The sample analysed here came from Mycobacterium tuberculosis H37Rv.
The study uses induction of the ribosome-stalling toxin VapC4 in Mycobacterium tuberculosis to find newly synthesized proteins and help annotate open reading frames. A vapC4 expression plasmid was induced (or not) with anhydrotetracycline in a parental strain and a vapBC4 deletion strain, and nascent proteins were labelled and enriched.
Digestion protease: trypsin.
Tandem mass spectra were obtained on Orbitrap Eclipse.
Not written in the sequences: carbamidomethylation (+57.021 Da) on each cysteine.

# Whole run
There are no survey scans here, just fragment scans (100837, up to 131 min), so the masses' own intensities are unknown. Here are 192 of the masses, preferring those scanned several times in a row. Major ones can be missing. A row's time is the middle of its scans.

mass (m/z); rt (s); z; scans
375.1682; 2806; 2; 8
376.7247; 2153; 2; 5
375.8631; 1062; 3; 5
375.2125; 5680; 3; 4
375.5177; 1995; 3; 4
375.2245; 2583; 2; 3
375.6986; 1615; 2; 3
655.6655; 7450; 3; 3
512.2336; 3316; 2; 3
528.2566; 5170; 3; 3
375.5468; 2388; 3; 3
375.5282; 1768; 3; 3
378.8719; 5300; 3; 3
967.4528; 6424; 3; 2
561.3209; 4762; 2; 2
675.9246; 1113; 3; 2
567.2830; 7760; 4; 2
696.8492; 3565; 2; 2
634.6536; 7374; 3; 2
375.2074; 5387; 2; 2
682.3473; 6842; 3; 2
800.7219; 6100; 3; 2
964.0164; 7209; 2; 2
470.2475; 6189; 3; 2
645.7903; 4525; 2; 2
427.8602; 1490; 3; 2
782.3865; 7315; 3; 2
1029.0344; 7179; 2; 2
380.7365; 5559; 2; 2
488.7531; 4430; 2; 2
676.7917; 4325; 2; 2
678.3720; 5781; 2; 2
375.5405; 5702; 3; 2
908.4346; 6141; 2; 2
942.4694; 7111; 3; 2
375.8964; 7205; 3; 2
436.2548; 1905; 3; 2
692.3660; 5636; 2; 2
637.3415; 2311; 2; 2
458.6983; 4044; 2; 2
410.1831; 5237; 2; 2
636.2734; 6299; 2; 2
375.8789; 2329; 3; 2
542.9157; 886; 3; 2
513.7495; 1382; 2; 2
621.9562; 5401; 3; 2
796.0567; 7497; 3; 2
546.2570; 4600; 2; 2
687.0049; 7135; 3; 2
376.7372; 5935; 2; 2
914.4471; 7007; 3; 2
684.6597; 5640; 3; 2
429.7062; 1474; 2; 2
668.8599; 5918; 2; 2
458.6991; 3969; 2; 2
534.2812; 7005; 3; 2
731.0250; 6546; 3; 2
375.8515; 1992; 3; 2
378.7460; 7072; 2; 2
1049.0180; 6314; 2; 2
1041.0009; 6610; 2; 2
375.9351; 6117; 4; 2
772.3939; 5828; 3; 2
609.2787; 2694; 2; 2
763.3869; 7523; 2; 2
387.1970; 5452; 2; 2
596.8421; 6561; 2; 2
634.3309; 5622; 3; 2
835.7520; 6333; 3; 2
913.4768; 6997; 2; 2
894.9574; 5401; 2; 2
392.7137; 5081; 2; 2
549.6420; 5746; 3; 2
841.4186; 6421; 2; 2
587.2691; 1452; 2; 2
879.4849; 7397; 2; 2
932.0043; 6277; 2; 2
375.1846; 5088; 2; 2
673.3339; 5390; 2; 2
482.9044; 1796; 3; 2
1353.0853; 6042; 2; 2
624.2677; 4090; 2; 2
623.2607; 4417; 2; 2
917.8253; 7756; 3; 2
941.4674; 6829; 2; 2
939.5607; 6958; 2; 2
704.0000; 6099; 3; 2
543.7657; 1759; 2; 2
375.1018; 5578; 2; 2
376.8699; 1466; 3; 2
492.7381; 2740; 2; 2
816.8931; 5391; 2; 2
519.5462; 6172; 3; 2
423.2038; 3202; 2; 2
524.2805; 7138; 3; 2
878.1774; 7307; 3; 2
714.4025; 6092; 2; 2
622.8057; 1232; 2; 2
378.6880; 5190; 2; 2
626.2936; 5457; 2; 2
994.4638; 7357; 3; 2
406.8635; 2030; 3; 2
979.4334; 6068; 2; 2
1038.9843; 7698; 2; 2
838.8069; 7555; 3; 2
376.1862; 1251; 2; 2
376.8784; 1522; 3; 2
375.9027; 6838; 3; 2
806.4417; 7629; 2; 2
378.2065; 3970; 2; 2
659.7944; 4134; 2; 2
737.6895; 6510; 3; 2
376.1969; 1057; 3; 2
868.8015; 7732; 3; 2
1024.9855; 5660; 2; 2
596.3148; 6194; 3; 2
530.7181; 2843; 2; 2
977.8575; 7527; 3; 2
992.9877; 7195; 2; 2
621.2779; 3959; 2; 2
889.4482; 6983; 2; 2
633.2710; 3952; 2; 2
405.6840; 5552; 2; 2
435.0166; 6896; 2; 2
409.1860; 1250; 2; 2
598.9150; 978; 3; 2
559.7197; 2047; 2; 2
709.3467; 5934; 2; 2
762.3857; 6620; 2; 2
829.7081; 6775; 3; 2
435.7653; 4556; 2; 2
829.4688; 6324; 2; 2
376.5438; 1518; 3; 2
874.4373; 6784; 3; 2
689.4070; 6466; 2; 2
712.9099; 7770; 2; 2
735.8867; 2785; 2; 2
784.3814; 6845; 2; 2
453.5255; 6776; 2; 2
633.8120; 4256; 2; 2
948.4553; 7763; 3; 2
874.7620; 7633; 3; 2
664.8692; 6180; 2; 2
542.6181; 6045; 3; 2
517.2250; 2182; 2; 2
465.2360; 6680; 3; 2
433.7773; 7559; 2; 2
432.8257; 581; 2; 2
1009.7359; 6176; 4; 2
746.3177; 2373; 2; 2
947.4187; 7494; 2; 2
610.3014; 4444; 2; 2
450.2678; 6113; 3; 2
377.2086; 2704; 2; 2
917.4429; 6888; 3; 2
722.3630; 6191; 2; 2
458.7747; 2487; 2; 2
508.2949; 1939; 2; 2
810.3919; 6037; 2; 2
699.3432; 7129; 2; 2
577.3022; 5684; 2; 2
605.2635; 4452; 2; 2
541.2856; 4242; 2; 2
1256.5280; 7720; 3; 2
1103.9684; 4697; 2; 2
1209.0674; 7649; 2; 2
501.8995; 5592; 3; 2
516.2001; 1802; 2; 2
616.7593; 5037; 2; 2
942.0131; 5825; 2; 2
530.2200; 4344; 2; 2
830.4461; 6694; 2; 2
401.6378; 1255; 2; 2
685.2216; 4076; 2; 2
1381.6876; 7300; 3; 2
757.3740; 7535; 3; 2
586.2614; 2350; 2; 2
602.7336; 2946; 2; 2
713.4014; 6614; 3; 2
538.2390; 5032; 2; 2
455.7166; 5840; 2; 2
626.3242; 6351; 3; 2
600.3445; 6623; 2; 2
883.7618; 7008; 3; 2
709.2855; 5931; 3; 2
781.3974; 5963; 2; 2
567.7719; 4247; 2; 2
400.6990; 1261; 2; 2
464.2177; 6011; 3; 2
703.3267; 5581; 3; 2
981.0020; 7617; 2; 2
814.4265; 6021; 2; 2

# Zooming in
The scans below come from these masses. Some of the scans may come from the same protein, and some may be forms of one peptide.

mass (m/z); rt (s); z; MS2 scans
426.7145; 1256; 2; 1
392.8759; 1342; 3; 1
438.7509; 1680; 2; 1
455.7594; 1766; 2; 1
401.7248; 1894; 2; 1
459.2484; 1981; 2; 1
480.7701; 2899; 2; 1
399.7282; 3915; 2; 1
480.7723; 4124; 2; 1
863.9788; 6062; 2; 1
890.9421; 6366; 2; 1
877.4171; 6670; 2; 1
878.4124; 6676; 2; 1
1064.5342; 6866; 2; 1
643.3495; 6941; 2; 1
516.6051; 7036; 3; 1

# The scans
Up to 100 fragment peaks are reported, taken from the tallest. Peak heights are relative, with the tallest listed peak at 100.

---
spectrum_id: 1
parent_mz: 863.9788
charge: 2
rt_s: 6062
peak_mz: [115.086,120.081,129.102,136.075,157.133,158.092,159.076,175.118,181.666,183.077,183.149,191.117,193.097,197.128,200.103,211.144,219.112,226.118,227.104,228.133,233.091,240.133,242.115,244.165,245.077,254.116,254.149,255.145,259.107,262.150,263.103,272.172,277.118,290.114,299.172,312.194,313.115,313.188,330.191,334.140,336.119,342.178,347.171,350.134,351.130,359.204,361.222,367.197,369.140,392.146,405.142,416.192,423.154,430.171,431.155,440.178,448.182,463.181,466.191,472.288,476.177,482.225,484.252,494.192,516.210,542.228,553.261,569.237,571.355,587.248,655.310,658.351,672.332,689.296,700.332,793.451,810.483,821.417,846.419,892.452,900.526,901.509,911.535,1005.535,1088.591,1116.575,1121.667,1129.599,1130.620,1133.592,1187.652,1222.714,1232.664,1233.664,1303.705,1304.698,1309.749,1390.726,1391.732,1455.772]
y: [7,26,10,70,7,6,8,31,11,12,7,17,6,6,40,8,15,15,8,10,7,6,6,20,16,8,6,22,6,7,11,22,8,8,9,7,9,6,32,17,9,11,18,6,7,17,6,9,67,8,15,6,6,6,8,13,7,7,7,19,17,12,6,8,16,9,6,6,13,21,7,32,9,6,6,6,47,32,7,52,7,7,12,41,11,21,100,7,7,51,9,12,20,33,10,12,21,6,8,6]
Ranking:
1. AQFASTPLTPAAPIVSR | confident
Source protein: Possible carboxylase (Rv1722, P71980)
Interpreted peaks: {"120.081": "F immonium", "158.092": "y1-NH3", "175.118": "y1", "183.077": "b2-NH3", "200.103": "b2", "240.133": "internal-PAA", "262.150": "y2", "312.194": "internal-TPL", "347.171": "b3", "361.222": "y3", "571.355": "y5", "793.451": "y8-NH3", "810.483": "y8", "911.535": "y9", "1121.667": "y11", "1222.714": "y12", "1309.749": "y13"}
Further peaks fit a co-eluting peptide: DGYSAVQLAYGEISPR (2+), giving y2 272.172, b3 336.119, y3 359.204, y4 472.288, y6 658.351, y7 821.417, y8 892.452, y9 1005.535, y10 1133.592, y11 1232.664, y12 1303.705, y13 1390.726

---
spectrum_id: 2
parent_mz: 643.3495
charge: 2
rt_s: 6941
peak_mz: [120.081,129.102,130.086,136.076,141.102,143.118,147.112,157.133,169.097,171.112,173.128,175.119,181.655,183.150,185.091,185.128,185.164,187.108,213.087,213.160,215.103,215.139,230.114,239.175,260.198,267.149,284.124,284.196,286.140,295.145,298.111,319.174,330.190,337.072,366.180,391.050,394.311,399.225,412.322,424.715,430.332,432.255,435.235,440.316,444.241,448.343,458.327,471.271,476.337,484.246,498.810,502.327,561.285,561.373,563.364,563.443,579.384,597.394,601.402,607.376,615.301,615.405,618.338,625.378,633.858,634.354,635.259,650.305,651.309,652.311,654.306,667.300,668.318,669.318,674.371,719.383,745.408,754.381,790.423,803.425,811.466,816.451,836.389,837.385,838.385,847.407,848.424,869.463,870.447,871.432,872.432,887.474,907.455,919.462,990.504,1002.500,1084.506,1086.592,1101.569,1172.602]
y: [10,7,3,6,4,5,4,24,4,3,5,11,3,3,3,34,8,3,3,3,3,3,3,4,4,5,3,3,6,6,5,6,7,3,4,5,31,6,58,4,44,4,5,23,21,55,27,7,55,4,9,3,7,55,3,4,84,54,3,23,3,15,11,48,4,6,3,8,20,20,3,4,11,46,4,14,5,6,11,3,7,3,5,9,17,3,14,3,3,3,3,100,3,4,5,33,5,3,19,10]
Ranking:
1. IAVDPATWLGSR | confident
Source protein: Conserved protein (Rv3169, O53319)
Interpreted peaks: {"157.133": "a2", "175.119": "y1", "185.128": "b2", "284.124": "internal-DPA", "284.196": "b3", "286.140": "internal-AVD", "319.174": "y3", "399.225": "b4", "432.255": "y4", "435.235": "y8-H2O^2", "444.241": "y8^2", "618.338": "y5", "719.383": "y6", "790.423": "y7", "869.463": "y8-H2O", "870.447": "y8-NH3", "887.474": "y8", "1002.500": "y9", "1101.569": "y10", "1172.602": "y11"}

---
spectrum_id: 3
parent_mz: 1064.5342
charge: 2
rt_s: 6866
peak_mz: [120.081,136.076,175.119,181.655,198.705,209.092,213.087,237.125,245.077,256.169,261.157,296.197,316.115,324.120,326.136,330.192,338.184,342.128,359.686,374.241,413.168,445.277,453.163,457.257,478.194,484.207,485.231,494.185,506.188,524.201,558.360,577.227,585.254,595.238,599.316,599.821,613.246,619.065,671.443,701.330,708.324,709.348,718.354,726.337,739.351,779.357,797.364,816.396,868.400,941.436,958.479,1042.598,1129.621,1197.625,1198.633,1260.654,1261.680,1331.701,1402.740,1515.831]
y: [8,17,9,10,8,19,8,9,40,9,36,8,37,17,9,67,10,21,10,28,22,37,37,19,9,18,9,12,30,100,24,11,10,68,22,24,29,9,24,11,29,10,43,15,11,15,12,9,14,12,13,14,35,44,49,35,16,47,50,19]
Ranking:
1. EPDEAALAAMSNQELLALGGK | confident
Source protein: Cytochrome bc1 complex Rieske iron-sulfur subunit (qcrA, P9WH23)
Interpreted peaks: {"209.092": "b2-H2O", "213.087": "internal-PD", "245.077": "internal-DE", "261.157": "y3", "316.115": "internal-DEA", "324.120": "b3-H2O", "342.128": "b3", "374.241": "y4", "413.168": "internal-PDEA", "445.277": "y5", "453.163": "b4-H2O", "484.207": "internal-PDEAA", "524.201": "b5-H2O", "558.360": "y6", "585.254": "a6", "595.238": "b6-H2O", "613.246": "b6", "671.443": "y7", "708.324": "b7-H2O", "726.337": "b7", "779.357": "b8-H2O", "797.364": "b8", "868.400": "b9", "1042.598": "y10", "1129.621": "y11", "1260.654": "y12", "1331.701": "y13", "1402.740": "y14", "1515.831": "y15"}

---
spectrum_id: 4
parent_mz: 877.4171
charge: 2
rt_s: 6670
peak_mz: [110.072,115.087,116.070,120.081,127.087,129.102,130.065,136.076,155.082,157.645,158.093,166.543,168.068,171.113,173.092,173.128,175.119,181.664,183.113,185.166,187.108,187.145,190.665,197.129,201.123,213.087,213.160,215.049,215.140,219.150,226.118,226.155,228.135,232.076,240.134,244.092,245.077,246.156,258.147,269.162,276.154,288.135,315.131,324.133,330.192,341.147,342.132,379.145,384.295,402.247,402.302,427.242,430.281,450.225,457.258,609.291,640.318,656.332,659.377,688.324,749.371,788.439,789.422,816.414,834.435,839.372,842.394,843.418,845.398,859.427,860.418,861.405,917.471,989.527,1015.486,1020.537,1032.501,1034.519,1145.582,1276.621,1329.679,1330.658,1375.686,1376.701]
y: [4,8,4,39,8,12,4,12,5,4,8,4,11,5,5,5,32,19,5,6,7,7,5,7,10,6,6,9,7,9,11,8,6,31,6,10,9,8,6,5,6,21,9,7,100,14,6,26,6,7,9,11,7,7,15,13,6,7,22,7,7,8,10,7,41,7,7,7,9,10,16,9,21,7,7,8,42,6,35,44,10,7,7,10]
Ranking:
1. ACFVMLDEETQALAR | confident
Source protein: Possible carboxylase (Rv1722, P71980)
Interpreted peaks: {"120.081": "F immonium", "158.093": "y1-NH3", "175.119": "y1", "232.076": "b2", "246.156": "y2", "379.145": "b3", "430.281": "y4", "659.377": "y6", "788.439": "y7", "917.471": "y8", "1015.486": "y9-NH3", "1032.501": "y9", "1145.582": "y10", "1276.621": "y11", "1375.686": "y12", "1376.701": "y12 M+1"}

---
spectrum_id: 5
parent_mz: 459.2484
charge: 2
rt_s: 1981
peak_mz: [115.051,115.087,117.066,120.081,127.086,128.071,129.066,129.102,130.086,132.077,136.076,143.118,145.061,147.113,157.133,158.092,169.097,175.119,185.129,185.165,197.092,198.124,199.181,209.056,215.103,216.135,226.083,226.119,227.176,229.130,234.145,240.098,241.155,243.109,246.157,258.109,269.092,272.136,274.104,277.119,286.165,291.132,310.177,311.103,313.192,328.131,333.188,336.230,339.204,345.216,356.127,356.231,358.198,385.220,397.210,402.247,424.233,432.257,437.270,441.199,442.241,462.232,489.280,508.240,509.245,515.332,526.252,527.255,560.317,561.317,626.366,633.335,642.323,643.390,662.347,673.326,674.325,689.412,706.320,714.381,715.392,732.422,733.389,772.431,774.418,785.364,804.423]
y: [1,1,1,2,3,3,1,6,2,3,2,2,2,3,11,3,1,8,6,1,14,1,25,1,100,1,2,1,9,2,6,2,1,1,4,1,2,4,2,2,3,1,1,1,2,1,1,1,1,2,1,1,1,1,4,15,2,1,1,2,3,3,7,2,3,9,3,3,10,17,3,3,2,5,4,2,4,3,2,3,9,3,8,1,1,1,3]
Ranking:
1. SGEQLGVAR isolated at M+1 | fairly confident
Source protein: Probable PhiRv1 integrase (Rv1586c, O06604)
Interpreted peaks: {"117.066": "a2", "145.061": "b2", "158.092": "y1-NH3", "175.119": "y1", "229.130": "y2-NH3", "246.157": "y2", "274.104": "b3", "385.220": "y4-NH3", "402.247": "y4", "515.332": "y5", "626.366": "y6-NH3", "643.390": "y6", "772.431": "y7"}

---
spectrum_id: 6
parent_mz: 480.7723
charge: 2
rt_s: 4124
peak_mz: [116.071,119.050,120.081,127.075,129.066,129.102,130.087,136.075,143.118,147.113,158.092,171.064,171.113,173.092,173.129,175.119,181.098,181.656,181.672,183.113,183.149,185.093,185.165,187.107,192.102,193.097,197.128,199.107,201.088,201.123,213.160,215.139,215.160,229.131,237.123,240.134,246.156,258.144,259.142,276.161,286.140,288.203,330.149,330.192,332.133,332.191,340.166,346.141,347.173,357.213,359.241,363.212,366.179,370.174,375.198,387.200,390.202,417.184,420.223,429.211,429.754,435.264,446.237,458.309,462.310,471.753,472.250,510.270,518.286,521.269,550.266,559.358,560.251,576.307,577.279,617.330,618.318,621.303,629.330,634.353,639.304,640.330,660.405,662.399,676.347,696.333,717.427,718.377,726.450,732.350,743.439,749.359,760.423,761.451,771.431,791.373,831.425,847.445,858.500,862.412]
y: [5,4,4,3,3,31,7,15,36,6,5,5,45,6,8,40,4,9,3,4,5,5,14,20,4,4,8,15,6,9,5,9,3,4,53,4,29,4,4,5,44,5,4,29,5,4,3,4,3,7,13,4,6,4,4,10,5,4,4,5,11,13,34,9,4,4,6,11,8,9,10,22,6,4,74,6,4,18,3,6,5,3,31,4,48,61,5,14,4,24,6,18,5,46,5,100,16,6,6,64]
Ranking:
1. ISTDIVNAK | fairly confident
Source protein: Probable PhiRv1 integrase (Rv1586c, O06604)
Interpreted peaks: {"129.102": "y1-H2O", "130.087": "y1-NH3", "147.113": "y1", "173.129": "a2", "183.113": "b2-H2O", "201.123": "b2", "330.192": "y6^2", "332.191": "y3", "472.250": "precursor-NH3^2", "760.423": "y7", "847.445": "y8"}
Further peaks fit a co-eluting peptide: VADVMAEAR (2+), giving b2 171.113, y1 175.119, y2 246.156, b3 286.140, y3 375.198, y4 446.237, y5 577.279, y6 676.347, y7 791.373, y8 862.412

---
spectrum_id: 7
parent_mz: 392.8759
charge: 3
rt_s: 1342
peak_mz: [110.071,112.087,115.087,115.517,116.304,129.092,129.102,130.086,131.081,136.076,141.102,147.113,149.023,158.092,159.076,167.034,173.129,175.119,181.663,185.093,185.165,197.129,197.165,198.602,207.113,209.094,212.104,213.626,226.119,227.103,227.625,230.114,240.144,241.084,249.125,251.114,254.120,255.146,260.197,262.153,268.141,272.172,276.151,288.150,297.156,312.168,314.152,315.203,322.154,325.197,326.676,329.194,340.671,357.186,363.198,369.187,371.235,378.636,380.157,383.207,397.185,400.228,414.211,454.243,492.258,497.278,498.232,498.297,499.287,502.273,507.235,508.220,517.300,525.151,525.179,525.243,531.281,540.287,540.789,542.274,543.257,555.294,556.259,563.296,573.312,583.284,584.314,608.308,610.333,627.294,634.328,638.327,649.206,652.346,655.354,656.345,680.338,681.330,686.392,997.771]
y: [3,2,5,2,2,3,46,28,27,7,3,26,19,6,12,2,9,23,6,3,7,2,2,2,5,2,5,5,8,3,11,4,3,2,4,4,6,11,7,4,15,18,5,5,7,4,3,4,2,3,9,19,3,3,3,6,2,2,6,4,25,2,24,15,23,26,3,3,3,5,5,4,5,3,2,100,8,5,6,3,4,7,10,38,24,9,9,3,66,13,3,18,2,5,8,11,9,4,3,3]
Ranking:
1. PAREPEPQPR | confident
Source protein: Possible carboxylase (Rv1722, P71980)
Interpreted peaks: {"112.087": "R-NH3 immonium", "141.102": "a2", "158.092": "y1-NH3", "175.119": "y1", "227.625": "b4^2", "255.146": "y2-NH3", "272.172": "y2", "276.151": "b5^2", "325.197": "b3", "340.671": "b6^2", "383.207": "y3-NH3", "400.228": "y3", "454.243": "b4", "497.278": "y4", "531.281": "y9-H2O^2", "540.287": "y9^2", "540.789": "y9^2 M+1", "608.308": "y5-H2O", "652.346": "a6", "680.338": "b6"}

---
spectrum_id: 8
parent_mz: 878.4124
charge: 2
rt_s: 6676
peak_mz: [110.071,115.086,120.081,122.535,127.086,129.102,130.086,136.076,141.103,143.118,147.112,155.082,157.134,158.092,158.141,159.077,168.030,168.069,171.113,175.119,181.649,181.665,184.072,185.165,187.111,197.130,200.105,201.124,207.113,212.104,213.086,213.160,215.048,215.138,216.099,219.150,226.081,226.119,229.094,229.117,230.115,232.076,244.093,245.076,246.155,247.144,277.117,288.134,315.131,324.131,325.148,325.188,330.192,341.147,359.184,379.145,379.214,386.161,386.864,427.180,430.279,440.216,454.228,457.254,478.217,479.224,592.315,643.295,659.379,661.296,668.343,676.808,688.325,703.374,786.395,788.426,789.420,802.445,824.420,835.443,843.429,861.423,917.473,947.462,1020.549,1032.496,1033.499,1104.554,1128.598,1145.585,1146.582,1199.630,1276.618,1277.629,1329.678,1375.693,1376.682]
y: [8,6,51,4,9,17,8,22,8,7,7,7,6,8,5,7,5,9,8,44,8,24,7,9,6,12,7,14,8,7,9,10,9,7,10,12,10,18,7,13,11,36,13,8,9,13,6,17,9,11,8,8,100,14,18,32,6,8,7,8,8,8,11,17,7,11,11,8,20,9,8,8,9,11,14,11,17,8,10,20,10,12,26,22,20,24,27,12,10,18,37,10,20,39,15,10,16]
Ranking:
1. ACFVMLDEETQALAR isolated at M+2 | fairly confident
Source protein: Possible carboxylase (Rv1722, P71980)
Interpreted peaks: {"120.081": "F immonium", "158.092": "y1-NH3", "175.119": "y1", "232.076": "b2", "246.155": "y2", "379.145": "b3", "430.279": "y4", "478.217": "b4", "659.379": "y6", "788.426": "y7", "917.473": "y8", "1032.496": "y9", "1033.499": "y9 M+1", "1145.585": "y10", "1146.582": "y10 M+1", "1276.618": "y11", "1277.629": "y11 M+1", "1375.693": "y12"}

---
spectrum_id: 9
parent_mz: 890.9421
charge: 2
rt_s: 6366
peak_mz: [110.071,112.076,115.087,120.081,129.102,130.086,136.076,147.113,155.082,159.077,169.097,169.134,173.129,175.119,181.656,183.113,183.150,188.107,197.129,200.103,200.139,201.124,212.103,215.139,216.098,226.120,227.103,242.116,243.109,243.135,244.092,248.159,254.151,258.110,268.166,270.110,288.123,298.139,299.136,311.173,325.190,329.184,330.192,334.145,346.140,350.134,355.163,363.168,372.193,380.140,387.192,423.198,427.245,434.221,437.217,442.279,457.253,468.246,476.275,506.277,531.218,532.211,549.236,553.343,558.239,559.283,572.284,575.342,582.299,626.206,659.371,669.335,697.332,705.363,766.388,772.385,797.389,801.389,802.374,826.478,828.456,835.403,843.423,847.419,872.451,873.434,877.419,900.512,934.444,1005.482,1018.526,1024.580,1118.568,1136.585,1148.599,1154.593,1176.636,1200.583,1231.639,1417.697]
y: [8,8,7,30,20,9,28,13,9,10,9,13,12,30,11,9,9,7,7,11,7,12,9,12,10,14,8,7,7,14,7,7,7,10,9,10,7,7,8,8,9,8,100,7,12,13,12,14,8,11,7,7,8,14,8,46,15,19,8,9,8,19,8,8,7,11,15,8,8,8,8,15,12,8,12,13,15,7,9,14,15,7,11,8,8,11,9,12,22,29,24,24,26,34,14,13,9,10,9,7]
Ranking:
1. QAYADILAGASLGDVCR isolated at M+1 | confident
Source protein: Probable PhiRv1 integrase (Rv1586c, O06604)
Interpreted peaks: {"136.076": "Y immonium", "175.119": "y1", "200.103": "b2", "346.140": "b3-NH3", "363.168": "b3", "434.221": "y3", "531.218": "b5-H2O", "532.211": "b5-NH3", "549.236": "b5", "877.419": "y8", "934.444": "y9", "1005.482": "y10", "1118.568": "y11", "1231.639": "b13", "1417.697": "y14"}

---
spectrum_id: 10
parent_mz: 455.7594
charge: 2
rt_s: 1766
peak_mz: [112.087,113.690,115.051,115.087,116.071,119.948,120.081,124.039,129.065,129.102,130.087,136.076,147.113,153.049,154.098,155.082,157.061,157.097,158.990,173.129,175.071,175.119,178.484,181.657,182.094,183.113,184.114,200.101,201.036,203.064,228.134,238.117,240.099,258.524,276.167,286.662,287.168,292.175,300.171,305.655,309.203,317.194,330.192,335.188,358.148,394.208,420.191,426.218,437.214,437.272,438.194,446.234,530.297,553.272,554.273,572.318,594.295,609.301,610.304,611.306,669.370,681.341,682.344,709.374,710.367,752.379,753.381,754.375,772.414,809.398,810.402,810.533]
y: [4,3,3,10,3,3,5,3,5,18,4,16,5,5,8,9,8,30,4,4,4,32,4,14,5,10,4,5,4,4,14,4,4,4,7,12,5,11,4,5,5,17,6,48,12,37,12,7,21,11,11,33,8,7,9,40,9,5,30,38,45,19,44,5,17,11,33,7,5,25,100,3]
Ranking:
1. GALPPAQTR | fairly confident
Source protein: Possible carboxylase (Rv1722, P71980)
Interpreted peaks: {"112.087": "R-NH3 immonium", "129.065": "b2", "175.119": "y1", "276.167": "y2", "286.662": "y5^2", "335.188": "y6^2", "572.318": "y5", "669.370": "y6"}

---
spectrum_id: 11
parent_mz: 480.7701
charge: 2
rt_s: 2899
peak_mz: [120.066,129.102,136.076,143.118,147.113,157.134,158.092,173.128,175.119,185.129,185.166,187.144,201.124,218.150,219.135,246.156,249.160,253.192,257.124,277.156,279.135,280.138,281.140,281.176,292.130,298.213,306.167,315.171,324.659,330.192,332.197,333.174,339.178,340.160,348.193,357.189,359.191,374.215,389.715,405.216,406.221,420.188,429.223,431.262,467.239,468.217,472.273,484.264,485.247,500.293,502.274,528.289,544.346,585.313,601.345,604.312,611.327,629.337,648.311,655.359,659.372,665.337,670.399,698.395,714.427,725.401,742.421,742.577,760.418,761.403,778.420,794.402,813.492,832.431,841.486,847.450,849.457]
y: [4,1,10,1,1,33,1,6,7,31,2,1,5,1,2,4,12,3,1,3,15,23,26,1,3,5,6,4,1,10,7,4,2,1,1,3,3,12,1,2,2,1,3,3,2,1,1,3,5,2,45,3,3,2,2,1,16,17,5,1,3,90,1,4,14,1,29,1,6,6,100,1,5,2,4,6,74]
Same precursor as scan 6, but 20 min earlier. The peaks in common include scan 6's b2, y1, y3, y6^2, y7 and y8.
Ranking:
1. ISTDIVNAK | fairly confident
Source protein: Probable PhiRv1 integrase (Rv1586c, O06604)
Interpreted peaks: {"129.102": "y1-H2O", "147.113": "y1", "173.128": "a2", "201.124": "b2", "218.150": "y2", "330.192": "y6^2", "332.197": "y3", "431.262": "y4", "544.346": "y5", "659.372": "y6", "760.418": "y7", "847.450": "y8"}

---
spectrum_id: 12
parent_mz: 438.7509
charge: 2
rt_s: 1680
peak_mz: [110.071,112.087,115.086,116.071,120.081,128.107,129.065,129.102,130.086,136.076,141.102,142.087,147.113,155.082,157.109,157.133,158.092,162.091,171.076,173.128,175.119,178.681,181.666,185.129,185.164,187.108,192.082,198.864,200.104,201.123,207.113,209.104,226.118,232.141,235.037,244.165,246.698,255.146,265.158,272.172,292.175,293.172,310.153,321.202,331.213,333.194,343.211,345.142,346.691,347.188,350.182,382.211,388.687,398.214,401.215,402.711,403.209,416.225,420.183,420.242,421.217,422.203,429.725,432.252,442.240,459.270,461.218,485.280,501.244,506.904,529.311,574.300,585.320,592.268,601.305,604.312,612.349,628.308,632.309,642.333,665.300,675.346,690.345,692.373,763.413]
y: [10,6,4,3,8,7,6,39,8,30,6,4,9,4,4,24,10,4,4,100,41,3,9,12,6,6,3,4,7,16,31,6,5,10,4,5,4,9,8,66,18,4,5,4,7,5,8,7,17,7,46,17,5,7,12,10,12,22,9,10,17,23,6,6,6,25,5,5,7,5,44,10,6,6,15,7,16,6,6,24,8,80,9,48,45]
Ranking:
1. IAYKEPR | confident
Source protein: Cytochrome bc1 complex Rieske iron-sulfur subunit (qcrA, P9WH23)
Interpreted peaks: {"112.087": "R-NH3 immonium", "136.076": "Y immonium", "157.109": "y1-H2O", "157.133": "a2", "158.092": "y1-NH3", "175.119": "y1", "185.129": "b2", "255.146": "y2-NH3", "265.158": "y4^2", "272.172": "y2", "346.691": "y5^2", "382.211": "y6^2", "401.215": "y3", "529.311": "y4", "675.346": "y5-NH3", "692.373": "y5", "763.413": "y6"}

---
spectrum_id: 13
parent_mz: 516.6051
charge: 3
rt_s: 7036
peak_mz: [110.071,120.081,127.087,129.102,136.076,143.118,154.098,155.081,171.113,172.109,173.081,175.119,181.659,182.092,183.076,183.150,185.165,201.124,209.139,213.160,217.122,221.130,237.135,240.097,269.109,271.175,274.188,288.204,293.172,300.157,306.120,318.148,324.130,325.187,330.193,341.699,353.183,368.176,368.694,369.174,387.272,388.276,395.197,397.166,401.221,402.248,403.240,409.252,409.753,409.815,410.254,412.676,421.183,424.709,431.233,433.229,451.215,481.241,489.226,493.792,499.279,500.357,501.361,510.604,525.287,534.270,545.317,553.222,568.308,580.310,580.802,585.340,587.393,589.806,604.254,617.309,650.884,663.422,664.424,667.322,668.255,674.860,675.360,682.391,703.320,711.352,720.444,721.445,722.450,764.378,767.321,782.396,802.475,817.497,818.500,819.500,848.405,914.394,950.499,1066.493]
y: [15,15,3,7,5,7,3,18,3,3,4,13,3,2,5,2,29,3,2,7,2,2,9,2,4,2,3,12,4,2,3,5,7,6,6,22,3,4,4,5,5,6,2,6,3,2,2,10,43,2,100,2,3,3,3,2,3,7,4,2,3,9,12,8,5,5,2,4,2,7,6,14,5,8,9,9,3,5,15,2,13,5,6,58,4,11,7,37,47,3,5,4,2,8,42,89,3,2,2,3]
Ranking:
1. QAGLEVMHPPAELR | confident
Source protein: Possible carboxylase (Rv1722, P71980)
Interpreted peaks: {"110.071": "H immonium", "172.109": "a2", "175.119": "y1", "182.092": "b2-H2O", "183.076": "b2-NH3", "240.097": "b3-NH3", "271.175": "y2-NH3", "288.204": "y2", "293.172": "y5^2", "300.157": "internal-GLE", "341.699": "y6^2", "353.183": "b4-NH3", "368.176": "internal-VMH", "395.197": "internal-PPAE", "401.221": "y7-H2O^2", "424.709": "b8-H2O^2", "431.233": "y11^3", "481.241": "b5-H2O", "510.604": "precursor-H2O^3", "525.287": "y9^2", "568.308": "y5-NH3", "580.310": "b6-H2O", "580.802": "y10-H2O^2", "585.340": "y5", "589.806": "y10^2", "674.860": "y12^2", "675.360": "y12^2 M+1", "682.391": "y6", "711.352": "b7-H2O", "848.405": "b8-H2O", "950.499": "y8"}
Further peaks fit a co-eluting peptide: VLPGYILVR (2+), giving b2 213.160, y2 274.188, y3 387.272, y4 500.357, y5 663.422, y6 720.444, y7 817.497

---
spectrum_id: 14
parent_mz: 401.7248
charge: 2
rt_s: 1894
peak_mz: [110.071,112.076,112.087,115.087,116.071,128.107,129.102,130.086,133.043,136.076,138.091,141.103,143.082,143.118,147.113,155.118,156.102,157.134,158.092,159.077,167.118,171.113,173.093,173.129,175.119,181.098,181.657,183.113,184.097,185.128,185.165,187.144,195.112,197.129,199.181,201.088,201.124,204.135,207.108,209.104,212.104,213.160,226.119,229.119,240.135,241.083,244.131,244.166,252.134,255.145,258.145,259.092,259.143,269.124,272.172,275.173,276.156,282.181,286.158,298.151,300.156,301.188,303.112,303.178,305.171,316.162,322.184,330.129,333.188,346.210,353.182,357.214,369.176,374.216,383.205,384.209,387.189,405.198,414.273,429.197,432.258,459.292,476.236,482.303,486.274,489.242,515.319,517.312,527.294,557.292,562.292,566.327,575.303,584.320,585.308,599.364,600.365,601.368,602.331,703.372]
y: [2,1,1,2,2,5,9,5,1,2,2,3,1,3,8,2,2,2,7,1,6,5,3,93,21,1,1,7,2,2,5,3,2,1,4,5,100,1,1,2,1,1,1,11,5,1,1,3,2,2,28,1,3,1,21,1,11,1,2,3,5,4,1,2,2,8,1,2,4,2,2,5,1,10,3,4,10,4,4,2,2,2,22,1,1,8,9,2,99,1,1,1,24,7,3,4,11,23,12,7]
Ranking:
1. VTLDAQR | confident
Source protein: Conserved protein (Rv3169, O53319)
Interpreted peaks: {"112.087": "R-NH3 immonium", "158.092": "y1-NH3", "173.129": "a2", "175.119": "y1", "183.113": "b2-H2O", "201.124": "b2", "300.156": "internal-LDA", "303.178": "y2", "374.216": "y3", "489.242": "y4", "584.320": "y5-H2O", "602.331": "y5", "703.372": "y6"}

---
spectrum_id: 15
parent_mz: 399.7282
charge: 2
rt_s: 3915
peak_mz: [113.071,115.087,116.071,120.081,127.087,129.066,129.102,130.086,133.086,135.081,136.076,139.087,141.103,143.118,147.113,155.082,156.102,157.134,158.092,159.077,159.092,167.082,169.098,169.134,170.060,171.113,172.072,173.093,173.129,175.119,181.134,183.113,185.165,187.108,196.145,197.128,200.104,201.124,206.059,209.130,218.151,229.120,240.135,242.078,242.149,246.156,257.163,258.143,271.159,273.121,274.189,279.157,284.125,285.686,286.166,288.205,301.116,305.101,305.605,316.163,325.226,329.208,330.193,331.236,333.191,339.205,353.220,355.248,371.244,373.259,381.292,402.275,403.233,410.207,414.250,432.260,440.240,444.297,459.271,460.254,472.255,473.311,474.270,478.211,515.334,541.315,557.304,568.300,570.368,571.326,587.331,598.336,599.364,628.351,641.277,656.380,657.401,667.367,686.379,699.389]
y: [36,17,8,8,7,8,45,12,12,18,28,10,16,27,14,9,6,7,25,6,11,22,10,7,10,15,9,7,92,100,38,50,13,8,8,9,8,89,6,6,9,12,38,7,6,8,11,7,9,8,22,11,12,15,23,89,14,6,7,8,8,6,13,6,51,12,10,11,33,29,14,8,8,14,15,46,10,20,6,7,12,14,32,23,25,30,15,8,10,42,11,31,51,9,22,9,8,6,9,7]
Ranking:
1. VAAPGDLR | confident
Source protein: Possible carboxylase (Rv1722, P71980)
Interpreted peaks: {"143.118": "a2", "158.092": "y1-NH3", "171.113": "b2", "175.119": "y1", "242.149": "b3", "279.157": "y5^2", "288.205": "y2", "339.205": "b4", "403.233": "y3", "460.254": "y4", "557.304": "y5", "628.351": "y6", "699.389": "y7"}
Further peaks fit a co-eluting peptide: EVPAAIAK (2+), giving y1 147.113, y2 218.151, b2 229.120, y3 331.236, y4 402.275, y5 473.311, y6 570.368

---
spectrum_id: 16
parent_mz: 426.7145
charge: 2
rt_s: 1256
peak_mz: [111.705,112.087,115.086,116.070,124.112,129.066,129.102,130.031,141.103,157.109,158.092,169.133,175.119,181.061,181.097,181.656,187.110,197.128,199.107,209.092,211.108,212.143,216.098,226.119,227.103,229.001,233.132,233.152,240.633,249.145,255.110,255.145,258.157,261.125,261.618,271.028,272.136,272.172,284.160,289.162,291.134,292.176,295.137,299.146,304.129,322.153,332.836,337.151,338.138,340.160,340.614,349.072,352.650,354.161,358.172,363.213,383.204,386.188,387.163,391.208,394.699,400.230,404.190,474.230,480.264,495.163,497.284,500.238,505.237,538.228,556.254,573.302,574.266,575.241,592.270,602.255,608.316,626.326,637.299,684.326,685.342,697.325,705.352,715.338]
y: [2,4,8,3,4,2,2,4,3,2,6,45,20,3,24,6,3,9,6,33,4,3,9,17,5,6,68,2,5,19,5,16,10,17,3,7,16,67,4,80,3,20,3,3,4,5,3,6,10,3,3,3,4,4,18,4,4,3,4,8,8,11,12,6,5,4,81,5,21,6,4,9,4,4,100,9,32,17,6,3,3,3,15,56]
Against scan 7, the neutral mass is about 324.19 Da lighter. Recurring here: scan 7's y1, y2, y3 and y4.
Ranking:
1. EPEPQPR | confident
Source protein: Possible carboxylase (Rv1722, P71980)
Interpreted peaks: {"112.087": "R-NH3 immonium", "157.109": "y1-H2O", "158.092": "y1-NH3", "175.119": "y1", "199.107": "a2", "209.092": "b2-H2O", "227.103": "b2", "240.633": "y4-NH3^2", "249.145": "y4^2", "255.145": "y2-NH3", "272.172": "y2", "338.138": "b3-H2O", "383.204": "y3-NH3", "400.230": "y3", "497.284": "y4", "608.316": "y5-H2O", "626.326": "y5"}
Further peaks fit a co-eluting peptide: M[Oxidation]LSTDNR (2+), giving b2 261.125, y2 289.162, y3 404.190, y4 505.237, y5 592.270, y6 705.352

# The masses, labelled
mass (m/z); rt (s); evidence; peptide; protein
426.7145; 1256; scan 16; EPEPQPR; Possible carboxylase (P71980)
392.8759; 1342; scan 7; PAREPEPQPR; Possible carboxylase (P71980)
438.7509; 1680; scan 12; IAYKEPR; qcrA
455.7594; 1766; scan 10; GALPPAQTR; Possible carboxylase (P71980)
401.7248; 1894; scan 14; VTLDAQR; Conserved protein (O53319)
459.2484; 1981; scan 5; SGEQLGVAR isolated at M+1; Probable PhiRv1 integrase (O06604)
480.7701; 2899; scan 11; ISTDIVNAK; Probable PhiRv1 integrase (O06604)
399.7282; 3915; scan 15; VAAPGDLR; Possible carboxylase (P71980)
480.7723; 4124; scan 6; ISTDIVNAK; Probable PhiRv1 integrase (O06604)
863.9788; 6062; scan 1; AQFASTPLTPAAPIVSR; Possible carboxylase (P71980)
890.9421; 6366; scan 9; QAYADILAGASLGDVCR isolated at M+1; Probable PhiRv1 integrase (O06604)
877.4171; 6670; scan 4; ACFVMLDEETQALAR; Possible carboxylase (P71980)
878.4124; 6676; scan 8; ACFVMLDEETQALAR isolated at M+2; Possible carboxylase (P71980)
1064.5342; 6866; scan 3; EPDEAALAAMSNQELLALGGK; qcrA
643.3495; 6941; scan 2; IAVDPATWLGSR; Conserved protein (O53319)
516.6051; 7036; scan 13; QAGLEVMHPPAELR; Possible carboxylase (P71980)

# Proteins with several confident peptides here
- Scans 1, 4, 7, 8, 10, 13, 15 and 16: 7 peptides of Possible carboxylase (Rv1722, P71980). These scans cover residues 4-13, 109-137, 271-279, 431-438 and 473-489 of its 494 residues.
- Scans 2 and 14: 2 peptides of Conserved protein (Rv3169, O53319). These scans cover residues 140-146 and 164-175 of its 374 residues.
- Scans 3 and 12: 2 peptides of Cytochrome bc1 complex Rieske iron-sulfur subunit (qcrA, P9WH23). These scans cover residues 48-68 and 74-80 of its 429 residues.
- Scans 5, 6, 9 and 11: 3 peptides of Probable PhiRv1 integrase (Rv1586c, O06604). These scans cover residues 20-28, 183-199 and 390-398 of its 469 residues.